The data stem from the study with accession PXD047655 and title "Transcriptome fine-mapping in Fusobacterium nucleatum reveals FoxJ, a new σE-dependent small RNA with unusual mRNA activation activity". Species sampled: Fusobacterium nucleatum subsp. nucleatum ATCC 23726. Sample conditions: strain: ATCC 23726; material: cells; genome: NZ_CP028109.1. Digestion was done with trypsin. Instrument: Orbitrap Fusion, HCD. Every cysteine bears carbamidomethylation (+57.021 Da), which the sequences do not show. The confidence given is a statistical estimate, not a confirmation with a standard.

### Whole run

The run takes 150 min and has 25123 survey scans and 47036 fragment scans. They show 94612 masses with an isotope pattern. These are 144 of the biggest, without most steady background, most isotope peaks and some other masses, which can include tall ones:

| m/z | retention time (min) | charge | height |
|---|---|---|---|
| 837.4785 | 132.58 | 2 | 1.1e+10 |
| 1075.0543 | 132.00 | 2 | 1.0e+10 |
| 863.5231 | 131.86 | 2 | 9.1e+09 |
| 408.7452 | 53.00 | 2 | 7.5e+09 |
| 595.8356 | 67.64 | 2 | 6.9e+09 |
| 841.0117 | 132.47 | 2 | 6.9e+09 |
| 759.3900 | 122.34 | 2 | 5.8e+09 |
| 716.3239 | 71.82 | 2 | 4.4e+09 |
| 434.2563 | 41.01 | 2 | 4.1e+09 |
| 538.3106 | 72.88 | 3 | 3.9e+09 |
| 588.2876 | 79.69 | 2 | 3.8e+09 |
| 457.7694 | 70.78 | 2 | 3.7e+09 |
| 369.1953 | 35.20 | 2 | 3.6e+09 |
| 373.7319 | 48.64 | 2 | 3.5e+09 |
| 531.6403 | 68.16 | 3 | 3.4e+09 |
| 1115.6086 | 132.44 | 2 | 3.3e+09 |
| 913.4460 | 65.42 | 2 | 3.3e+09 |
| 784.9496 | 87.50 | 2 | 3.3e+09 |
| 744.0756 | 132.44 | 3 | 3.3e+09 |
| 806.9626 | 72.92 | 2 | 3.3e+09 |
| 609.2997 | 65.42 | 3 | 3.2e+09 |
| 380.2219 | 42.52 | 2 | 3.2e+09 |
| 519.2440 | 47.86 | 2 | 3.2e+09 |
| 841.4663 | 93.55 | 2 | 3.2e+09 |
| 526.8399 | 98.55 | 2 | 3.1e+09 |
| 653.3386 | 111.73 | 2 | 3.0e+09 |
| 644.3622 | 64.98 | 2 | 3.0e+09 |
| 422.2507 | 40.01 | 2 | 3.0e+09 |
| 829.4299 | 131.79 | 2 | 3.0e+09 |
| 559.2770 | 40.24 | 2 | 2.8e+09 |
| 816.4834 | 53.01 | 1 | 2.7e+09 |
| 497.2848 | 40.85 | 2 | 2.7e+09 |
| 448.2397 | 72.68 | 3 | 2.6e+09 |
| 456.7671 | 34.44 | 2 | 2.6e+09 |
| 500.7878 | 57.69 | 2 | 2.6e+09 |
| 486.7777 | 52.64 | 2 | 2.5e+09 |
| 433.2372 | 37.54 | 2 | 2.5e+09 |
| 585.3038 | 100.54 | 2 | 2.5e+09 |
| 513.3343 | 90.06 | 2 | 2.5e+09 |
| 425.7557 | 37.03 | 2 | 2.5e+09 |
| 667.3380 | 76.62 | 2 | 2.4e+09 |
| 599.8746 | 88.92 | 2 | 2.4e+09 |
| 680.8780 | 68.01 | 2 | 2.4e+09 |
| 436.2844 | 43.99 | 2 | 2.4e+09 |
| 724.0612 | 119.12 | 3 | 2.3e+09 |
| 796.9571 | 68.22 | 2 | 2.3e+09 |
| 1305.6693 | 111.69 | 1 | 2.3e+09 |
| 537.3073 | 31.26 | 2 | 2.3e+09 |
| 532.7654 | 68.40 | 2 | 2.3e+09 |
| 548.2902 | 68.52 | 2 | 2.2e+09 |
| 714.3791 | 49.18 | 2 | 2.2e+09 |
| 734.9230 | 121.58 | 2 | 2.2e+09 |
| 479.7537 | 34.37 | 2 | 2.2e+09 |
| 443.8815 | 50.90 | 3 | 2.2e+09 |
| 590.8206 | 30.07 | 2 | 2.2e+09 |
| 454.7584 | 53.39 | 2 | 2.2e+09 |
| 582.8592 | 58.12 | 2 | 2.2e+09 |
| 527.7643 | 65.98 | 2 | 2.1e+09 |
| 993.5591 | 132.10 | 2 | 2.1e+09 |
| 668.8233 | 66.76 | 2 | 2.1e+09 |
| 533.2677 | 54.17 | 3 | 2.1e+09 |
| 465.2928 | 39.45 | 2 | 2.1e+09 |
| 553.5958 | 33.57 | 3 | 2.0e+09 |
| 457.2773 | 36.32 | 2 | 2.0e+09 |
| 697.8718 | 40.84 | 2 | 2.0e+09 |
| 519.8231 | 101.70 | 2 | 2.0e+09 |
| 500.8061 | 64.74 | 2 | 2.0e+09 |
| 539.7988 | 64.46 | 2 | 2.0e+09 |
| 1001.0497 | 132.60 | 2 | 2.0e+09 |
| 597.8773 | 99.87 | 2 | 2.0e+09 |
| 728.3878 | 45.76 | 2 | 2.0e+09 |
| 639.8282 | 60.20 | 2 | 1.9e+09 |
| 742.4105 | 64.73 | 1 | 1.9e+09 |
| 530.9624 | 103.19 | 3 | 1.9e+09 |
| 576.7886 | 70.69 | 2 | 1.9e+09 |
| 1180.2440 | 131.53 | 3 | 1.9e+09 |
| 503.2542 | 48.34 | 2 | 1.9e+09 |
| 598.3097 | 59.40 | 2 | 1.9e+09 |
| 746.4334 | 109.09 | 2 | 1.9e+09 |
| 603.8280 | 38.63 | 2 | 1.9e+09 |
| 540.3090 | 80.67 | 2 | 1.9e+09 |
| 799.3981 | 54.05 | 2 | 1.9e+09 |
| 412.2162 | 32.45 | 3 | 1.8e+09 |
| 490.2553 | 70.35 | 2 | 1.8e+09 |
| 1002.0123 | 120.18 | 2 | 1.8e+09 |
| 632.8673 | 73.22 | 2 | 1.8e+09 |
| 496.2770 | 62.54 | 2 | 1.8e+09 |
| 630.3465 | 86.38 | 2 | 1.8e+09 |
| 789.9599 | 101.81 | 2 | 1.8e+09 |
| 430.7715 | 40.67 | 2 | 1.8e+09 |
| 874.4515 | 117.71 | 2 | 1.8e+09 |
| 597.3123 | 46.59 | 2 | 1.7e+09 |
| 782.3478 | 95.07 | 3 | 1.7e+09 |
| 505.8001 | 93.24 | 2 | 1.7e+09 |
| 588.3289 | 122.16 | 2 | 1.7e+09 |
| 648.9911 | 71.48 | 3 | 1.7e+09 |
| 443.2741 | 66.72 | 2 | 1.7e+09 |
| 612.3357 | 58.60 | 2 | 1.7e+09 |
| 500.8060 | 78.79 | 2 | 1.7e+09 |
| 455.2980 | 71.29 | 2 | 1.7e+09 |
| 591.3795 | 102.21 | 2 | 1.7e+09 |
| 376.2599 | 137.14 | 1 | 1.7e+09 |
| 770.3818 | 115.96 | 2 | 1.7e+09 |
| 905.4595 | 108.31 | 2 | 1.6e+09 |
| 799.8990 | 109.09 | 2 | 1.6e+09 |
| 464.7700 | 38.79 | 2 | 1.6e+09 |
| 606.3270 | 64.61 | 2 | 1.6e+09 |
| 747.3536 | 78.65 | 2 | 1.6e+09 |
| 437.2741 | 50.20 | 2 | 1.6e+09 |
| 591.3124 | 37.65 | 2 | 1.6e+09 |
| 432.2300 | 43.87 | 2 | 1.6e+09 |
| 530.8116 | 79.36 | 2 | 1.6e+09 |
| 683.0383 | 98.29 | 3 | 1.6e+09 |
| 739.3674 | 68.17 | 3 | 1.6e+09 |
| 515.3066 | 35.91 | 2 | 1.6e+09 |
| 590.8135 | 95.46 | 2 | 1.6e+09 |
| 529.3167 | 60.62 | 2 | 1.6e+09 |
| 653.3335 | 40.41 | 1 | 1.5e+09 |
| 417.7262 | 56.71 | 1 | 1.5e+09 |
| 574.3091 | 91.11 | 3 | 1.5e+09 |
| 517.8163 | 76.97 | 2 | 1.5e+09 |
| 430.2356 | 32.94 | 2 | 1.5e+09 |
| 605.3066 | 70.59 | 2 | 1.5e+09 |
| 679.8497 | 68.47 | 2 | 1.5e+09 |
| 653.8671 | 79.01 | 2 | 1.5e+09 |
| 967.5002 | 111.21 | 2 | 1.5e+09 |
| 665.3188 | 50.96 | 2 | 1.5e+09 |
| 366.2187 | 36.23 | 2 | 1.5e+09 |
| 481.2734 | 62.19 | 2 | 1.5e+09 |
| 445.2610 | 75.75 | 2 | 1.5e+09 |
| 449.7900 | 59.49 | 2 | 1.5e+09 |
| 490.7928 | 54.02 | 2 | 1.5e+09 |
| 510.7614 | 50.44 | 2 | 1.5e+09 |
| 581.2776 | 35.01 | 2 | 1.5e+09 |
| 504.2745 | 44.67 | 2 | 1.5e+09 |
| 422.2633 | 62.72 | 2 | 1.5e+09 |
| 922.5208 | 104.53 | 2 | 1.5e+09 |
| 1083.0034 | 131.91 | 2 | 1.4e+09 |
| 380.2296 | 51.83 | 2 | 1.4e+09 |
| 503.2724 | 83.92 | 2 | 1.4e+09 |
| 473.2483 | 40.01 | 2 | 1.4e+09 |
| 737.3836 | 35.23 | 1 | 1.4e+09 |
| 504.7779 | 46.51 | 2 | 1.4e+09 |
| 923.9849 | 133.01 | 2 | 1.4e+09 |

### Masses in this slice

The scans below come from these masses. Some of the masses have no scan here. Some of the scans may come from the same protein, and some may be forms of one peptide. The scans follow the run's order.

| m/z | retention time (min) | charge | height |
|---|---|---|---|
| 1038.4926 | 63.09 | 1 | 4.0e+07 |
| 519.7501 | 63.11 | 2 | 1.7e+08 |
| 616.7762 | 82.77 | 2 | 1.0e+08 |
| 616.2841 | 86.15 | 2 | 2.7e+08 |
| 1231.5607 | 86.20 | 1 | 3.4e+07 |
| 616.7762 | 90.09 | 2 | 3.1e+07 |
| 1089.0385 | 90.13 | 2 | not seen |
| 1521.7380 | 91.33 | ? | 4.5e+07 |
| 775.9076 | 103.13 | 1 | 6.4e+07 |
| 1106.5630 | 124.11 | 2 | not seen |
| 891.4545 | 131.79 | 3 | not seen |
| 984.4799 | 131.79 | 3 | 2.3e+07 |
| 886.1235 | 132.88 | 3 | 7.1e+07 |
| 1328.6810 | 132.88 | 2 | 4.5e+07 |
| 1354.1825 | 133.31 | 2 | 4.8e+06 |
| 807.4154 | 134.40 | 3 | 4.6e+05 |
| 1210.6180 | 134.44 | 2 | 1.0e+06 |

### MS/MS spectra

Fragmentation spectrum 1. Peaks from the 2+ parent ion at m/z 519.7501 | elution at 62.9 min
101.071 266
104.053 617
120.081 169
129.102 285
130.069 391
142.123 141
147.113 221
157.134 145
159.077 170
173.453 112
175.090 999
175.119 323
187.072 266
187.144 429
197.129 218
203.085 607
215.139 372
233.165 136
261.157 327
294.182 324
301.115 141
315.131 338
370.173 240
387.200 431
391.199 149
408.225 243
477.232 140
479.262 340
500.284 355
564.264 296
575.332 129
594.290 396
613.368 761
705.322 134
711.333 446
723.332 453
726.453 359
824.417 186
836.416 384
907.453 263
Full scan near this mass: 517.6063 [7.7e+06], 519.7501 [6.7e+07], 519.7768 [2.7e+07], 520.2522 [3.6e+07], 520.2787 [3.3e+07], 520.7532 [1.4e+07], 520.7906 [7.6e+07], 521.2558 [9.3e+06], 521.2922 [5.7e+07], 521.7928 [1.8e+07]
Peptide: MALEDANFK (prob. 0.99)
From: 3-oxoacyl-[acyl-carrier-protein] synthase 2 (fabF, D5RC74)
Explained peaks:
147.113	y1
294.182	y2
408.225	y3
479.262	y4
594.290	y5
723.332	y6
836.416	y7
907.453	y8
203.085	b2
129.102	y1-H2O
391.199	y3-NH3
705.322	y6-H2O
175.090	a2
159.077	int(DA-CO)
187.072	int(DA)
301.115	int(DAN)
104.053	imm(M)
120.081	imm(F)

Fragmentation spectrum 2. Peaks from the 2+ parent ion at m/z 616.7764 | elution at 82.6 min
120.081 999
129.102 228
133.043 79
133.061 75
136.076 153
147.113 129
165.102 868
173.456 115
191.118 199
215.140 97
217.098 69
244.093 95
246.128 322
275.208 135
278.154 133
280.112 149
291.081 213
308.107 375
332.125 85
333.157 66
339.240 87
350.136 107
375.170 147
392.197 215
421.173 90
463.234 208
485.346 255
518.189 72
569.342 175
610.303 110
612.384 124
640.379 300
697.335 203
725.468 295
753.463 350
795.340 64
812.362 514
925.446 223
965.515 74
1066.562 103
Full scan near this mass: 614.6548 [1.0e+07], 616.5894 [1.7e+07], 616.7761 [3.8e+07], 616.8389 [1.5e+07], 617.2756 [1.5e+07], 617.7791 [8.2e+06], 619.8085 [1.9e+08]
Peptide: FCIN(deam)SFANMK (prob. 0.99)
From: 3-oxoacyl-[acyl-carrier-protein] synthase 2 (fabF, D5RC74)
Explained peaks:
147.113	y1
278.154	y2
392.197	y3
463.234	y4
610.303	y5
697.335	y6
812.362	y7
925.446	y8
308.107	b2
129.102	y1-H2O
375.170	y3-NH3
795.340	y7-NH3
280.112	a2
332.125	int(N(deam)SF-H2O)
333.157	int(FAN)
350.136	int(N(deam)SF)
421.173	int(N(deam)SFA)
120.081	imm(F)
133.043	imm(C(cam))

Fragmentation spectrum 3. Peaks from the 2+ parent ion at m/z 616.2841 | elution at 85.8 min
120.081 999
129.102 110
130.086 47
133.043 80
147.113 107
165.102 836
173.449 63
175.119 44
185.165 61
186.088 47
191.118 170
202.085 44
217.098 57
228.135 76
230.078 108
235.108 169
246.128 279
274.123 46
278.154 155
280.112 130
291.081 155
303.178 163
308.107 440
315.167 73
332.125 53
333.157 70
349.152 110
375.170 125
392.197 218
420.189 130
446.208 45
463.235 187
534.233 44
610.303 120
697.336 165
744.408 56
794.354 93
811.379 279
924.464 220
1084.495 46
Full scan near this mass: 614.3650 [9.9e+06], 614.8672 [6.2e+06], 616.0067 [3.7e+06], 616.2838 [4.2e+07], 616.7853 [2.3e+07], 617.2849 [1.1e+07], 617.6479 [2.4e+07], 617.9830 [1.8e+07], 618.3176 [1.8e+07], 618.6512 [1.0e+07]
Compared with scan 2, this peptide measures about 0.98 Da lighter. Shared peaks include that scan's b2, y1, y2, y3, y4, y5 and y6. Shifted by that mass: that scan's y7 to 811.379, y8 to 924.464.
Peptide: FCINSFANMK (prob. 0.99)
From: 3-oxoacyl-[acyl-carrier-protein] synthase 2 (fabF, D5RC74)
Explained peaks:
147.113	y1
278.154	y2
392.197	y3
463.235	y4
610.303	y5
697.336	y6
811.379	y7
924.464	y8
1084.495	y9
308.107	b2
129.102	y1-H2O
130.086	y1-NH3
375.170	y3-NH3
446.208	y4-NH3
794.354	y7-NH3
534.233	y9-NH3++
280.112	a2
186.088	int(AN)
202.085	int(NS)
217.098	int(SF-H2O)
228.135	int(IN)
235.108	int(SF)
246.128	int(CI-CO)
274.123	int(CI)
315.167	int(INS)
333.157	int(FAN)
349.152	int(NSF)
420.189	int(NSFA)
120.081	imm(F)
133.043	imm(C(cam))

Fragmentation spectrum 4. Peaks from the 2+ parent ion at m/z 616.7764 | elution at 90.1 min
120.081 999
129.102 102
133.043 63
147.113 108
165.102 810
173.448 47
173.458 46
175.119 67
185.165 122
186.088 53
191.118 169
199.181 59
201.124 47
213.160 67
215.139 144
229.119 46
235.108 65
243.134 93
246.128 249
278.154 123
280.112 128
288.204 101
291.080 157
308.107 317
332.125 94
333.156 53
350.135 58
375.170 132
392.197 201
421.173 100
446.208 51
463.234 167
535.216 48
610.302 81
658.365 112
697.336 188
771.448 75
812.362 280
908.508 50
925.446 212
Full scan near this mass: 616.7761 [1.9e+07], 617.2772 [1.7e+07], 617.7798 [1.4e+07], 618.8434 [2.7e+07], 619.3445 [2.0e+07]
The same precursor as scan 2, but 7 min later. Shared peaks include scan 2's y1, y2, y3, y4, y5, y6, y7 and y8.
Peptide: FCIN(deam)SFANMK (prob. 0.99)
From: 3-oxoacyl-[acyl-carrier-protein] synthase 2 (fabF, D5RC74)
Explained peaks:
147.113	y1
278.154	y2
392.197	y3
463.234	y4
610.302	y5
697.336	y6
812.362	y7
925.446	y8
308.107	b2
129.102	y1-H2O
375.170	y3-NH3
446.208	y4-NH3
280.112	a2
186.088	int(AN)
201.124	int(IN(deam)-CO)
229.119	int(IN(deam))
235.108	int(SF)
332.125	int(N(deam)SF-H2O)
333.156	int(FAN)
350.135	int(N(deam)SF)
421.173	int(N(deam)SFA)
120.081	imm(F)
133.043	imm(C(cam))

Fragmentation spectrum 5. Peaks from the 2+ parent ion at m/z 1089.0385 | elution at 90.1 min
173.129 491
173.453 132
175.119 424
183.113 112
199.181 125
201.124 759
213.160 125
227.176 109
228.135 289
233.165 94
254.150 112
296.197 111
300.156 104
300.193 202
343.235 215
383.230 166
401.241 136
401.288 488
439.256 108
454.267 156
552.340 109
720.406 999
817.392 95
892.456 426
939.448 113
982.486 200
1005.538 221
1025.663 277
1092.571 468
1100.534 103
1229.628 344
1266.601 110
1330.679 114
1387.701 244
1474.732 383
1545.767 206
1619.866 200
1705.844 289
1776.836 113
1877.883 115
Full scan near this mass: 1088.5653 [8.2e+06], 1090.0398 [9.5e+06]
Peptide: SIVTACASGTHSIGDGFDLIR (prob. 0.99)
From: 3-oxoacyl-[acyl-carrier-protein] synthase 2 (fabF, D5RC74)
Explained peaks:
175.119	y1
401.288	y3
720.406	y6
892.456	y8
1005.538	y9
1092.571	y10
1229.628	y11
1330.679	y12
1387.701	y13
1474.732	y14
1545.767	y15
1776.836	y17
1877.883	y18
939.448	y18++
201.124	b2
300.193	b3
401.241	b4
183.113	b2-H2O
383.230	b4-H2O
454.267	b5-H2O
173.129	a2
199.181	int(LI-CO)
213.160	int(IV)
227.176	int(LI)

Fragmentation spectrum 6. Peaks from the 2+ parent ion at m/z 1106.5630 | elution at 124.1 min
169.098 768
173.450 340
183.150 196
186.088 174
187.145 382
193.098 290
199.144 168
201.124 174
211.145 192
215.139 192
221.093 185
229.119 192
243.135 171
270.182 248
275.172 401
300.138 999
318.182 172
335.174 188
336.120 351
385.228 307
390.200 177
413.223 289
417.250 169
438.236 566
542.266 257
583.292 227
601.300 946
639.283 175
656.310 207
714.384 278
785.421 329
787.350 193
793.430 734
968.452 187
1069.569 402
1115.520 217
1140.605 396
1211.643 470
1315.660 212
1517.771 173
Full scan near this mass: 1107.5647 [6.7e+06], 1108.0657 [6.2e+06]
Peptide: TIPAMIENMAAGNIAIYYGAK (prob. 0.90)
From: 3-oxoacyl-[acyl-carrier-protein] synthase 2 (fabF, D5RC74)
Explained peaks:
275.172	y3
438.236	y4
601.300	y5
714.384	y6
785.421	y7
1069.569	y10
1140.605	y11
1211.643	y12
215.139	b2
201.124	y2-NH3
187.145	a2
300.138	int(PAM)
413.223	int(IPAM)
542.266	int(PAMIE)
656.310	int(PAMIEN)

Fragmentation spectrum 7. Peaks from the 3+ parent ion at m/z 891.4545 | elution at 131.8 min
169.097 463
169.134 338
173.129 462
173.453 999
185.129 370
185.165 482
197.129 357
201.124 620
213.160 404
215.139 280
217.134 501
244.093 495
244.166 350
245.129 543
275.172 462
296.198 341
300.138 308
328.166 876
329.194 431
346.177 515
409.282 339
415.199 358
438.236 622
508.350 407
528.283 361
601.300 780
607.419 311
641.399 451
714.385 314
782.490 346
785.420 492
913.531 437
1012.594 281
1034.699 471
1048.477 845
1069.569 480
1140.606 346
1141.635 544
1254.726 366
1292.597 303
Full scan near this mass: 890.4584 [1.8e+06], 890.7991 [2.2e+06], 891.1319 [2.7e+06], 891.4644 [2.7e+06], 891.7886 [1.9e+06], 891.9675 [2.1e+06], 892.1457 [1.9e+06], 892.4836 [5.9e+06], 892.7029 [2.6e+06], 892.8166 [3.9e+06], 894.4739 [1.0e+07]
Relative to scan 6, the neutral mass is about 460.23 Da heavier. The peaks in common include that scan's y3, y4, y5, y6, y7, y10 and y11.
Peptide: ISPFTIPAMIENM(ox)AAGNIAIYYGAK (prob. 0.55); ISPFTIPAM(ox)IENMAAGNIAIYYGAK (prob. 0.35)
From: 3-oxoacyl-[acyl-carrier-protein] synthase 2 (fabF, D5RC74)
Explained peaks under the best match:
275.172	y3
438.236	y4
601.300	y5
714.385	y6
785.420	y7
1069.569	y10
1140.606	y11
201.124	b2
528.283	b5-H2O
173.129	a2
300.138	int(PAM)
328.166	int(PFT-H2O)
346.177	int(PFT)

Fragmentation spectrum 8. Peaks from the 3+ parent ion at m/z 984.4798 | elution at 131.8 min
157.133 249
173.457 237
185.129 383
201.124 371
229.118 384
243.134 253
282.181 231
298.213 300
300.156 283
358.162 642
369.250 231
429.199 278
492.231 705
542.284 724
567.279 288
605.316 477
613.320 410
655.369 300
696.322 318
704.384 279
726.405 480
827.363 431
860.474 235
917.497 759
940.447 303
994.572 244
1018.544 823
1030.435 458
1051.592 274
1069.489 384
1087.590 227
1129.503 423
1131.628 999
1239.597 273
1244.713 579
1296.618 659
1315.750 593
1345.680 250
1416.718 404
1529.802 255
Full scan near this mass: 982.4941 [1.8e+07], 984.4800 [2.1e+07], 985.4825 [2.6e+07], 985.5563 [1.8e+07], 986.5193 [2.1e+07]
Peptide: IDETNADDVGVLVSAGVGGIEIMEEQYK (prob. 0.90)
From: 3-oxoacyl-[acyl-carrier-protein] synthase 2 (fabF, D5RC74)
Explained peaks:
567.279	y4
696.322	y5
827.363	y6
940.447	y7
1069.489	y8
1239.597	y10
1296.618	y11
229.118	b2
358.162	b3
1030.435	b10
1129.503	b11
201.124	a2
300.156	int(GIE)
369.250	int(VGVL)

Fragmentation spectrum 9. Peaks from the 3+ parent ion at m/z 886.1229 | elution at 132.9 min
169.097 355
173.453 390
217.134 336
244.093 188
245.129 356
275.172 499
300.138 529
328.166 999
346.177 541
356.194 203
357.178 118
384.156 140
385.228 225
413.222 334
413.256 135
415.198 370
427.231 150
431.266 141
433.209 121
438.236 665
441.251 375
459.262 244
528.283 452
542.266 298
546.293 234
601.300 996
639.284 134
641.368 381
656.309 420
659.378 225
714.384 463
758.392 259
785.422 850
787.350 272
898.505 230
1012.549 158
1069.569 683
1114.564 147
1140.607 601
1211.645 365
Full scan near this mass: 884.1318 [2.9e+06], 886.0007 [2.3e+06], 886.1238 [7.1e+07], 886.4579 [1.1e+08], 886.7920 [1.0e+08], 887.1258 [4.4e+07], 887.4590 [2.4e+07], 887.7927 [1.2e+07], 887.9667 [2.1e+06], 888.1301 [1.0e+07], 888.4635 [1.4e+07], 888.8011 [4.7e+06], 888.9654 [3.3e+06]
Against scan 6, the neutral mass is about 444.24 Da heavier. Recurring here: scan 6's y3, y4, y5, y6, y7, y10, y11 and y12. Shifted by that mass: that scan's b2 to 659.378 (b6 here).
Peptide: ISPFTIPAMIENMAAGNIAIYYGAK (prob. 0.99)
From: 3-oxoacyl-[acyl-carrier-protein] synthase 2 (fabF, D5RC74)
Explained peaks:
275.172	y3
438.236	y4
601.300	y5
714.384	y6
785.422	y7
898.505	y8
1012.549	y9
1069.569	y10
1140.607	y11
1211.645	y12
546.293	b5
659.378	b6
427.231	b4-H2O
528.283	b5-H2O
641.368	b6-H2O
169.097	int(PA)
217.134	int(PF-CO)
244.093	int(EN)
245.129	int(PF)
300.138	int(PAM)
328.166	int(PFT-H2O)
346.177	int(PFT)
356.194	int(AGNI)
357.178	int(IEN)
384.156	int(YYG)
413.222	int(IPAM)
433.209	int(SPFT)
459.262	int(PFTI)
542.266	int(PAMIE)
656.309	int(PAMIEN)

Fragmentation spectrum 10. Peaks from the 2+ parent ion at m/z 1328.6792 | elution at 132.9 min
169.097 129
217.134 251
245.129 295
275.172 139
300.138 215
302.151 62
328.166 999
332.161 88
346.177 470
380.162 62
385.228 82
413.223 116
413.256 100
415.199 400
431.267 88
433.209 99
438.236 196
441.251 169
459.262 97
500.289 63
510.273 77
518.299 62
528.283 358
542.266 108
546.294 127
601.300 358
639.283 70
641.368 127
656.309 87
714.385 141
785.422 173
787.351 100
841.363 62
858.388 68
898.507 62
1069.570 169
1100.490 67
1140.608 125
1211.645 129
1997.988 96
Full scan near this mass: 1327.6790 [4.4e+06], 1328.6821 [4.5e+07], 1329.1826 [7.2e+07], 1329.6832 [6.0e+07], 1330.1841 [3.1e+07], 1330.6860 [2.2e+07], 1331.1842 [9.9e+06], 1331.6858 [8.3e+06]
The same neutral mass as scan 9, at another charge and at about the same time. The peaks in common include that scan's y4, y5, y6, y7, y8, y10, y11 and y12.
Peptide: ISPFTIPAMIENMAAGNIAIYYGAK (prob. 0.90)
From: 3-oxoacyl-[acyl-carrier-protein] synthase 2 (fabF, D5RC74)
Explained peaks:
275.172	y3
438.236	y4
601.300	y5
714.385	y6
785.422	y7
898.507	y8
1069.570	y10
1140.608	y11
1211.645	y12
1997.988	y19
546.294	b5
528.283	b5-H2O
641.368	b6-H2O
518.299	a5
300.138	int(PAM)
328.166	int(PFT-H2O)
332.161	int(SPF)
346.177	int(PFT)
413.223	int(IPAM)
433.209	int(SPFT)
459.262	int(PFTI)
542.266	int(PAMIE)
656.309	int(PAMIEN)

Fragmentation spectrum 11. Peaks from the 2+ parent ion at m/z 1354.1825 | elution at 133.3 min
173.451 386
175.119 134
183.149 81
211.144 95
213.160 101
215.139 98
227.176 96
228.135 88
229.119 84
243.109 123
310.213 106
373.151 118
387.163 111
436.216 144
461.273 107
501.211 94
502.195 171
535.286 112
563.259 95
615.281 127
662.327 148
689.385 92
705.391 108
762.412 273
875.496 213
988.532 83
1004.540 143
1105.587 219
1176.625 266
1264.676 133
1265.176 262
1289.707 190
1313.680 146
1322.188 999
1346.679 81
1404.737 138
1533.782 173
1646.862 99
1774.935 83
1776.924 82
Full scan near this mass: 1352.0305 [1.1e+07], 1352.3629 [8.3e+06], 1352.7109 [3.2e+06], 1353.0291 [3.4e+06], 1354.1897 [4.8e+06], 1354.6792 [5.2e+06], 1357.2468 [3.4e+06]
Peptide: DRDGFVM(ox)GEGAGILILEELESALTR (prob. 0.60)
From: 3-oxoacyl-[acyl-carrier-protein] synthase 2 (fabF, D5RC74), if the peptide is right
Explained peaks:
175.119	y1
387.163	b3
1322.188	precursor-CH4SO++

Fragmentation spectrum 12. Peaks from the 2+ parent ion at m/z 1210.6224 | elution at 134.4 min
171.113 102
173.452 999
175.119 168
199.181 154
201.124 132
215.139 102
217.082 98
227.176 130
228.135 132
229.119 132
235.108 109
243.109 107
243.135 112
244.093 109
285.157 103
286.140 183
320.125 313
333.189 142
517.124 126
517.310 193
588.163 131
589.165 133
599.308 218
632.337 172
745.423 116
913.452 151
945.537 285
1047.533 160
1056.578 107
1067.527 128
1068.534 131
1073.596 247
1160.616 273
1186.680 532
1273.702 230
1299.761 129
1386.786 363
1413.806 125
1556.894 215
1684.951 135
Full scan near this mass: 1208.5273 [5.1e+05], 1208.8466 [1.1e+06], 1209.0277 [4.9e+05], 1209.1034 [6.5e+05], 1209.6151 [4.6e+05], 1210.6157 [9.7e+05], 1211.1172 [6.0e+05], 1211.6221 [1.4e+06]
Peptide: DGFVMGEGAGILILEELESALTR (prob. 0.90)
From: 3-oxoacyl-[acyl-carrier-protein] synthase 2 (fabF, D5RC74)
Explained peaks:
175.119	y1
1047.533	y9
1160.616	y10
1273.702	y11
1386.786	y12
1556.894	y14
1684.951	y16
320.125	b3
244.093	int(GEG)

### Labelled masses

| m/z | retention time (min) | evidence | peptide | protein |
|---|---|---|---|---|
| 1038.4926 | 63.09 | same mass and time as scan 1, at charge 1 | MALEDANFK | fabF |
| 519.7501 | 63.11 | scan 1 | MALEDANFK | fabF |
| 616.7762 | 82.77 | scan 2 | FCIN(deam)SFANMK | fabF |
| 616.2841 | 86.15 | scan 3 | FCINSFANMK | fabF |
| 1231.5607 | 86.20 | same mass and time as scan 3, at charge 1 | FCINSFANMK | fabF |
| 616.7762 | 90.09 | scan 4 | FCIN(deam)SFANMK | fabF |
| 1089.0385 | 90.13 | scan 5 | SIVTACASGTHSIGDGFDLIR | fabF |
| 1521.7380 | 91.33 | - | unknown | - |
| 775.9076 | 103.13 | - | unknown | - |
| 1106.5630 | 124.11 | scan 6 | TIPAMIENMAAGNIAIYYGAK | fabF |
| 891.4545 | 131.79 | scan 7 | ISPFTIPAMIENM(ox)AAGNIAIYYGAK (site uncertain) | fabF |
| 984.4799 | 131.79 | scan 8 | IDETNADDVGVLVSAGVGGIEIMEEQYK | fabF |
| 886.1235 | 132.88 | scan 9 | ISPFTIPAMIENMAAGNIAIYYGAK | fabF |
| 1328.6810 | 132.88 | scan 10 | ISPFTIPAMIENMAAGNIAIYYGAK | fabF |
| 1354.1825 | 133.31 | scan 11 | DRDGFVM(ox)GEGAGILILEELESALTR (uncertain) | fabF, if the peptide is right |
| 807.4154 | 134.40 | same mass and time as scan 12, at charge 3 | DGFVMGEGAGILILEELESALTR | fabF |
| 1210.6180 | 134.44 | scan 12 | DGFVMGEGAGILILEELESALTR | fabF |

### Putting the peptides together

- Scans 1, 2, 3, 4, 5, 6, 7, 8, 9, 10 and 12: 7 peptides of 3-oxoacyl-[acyl-carrier-protein] synthase 2 (fabF, D5RC74). These scans cover residues 83-119, 129-153, 158-178, 197-206 and 227-249 of its 413 residues. Scan 11 may belong here too.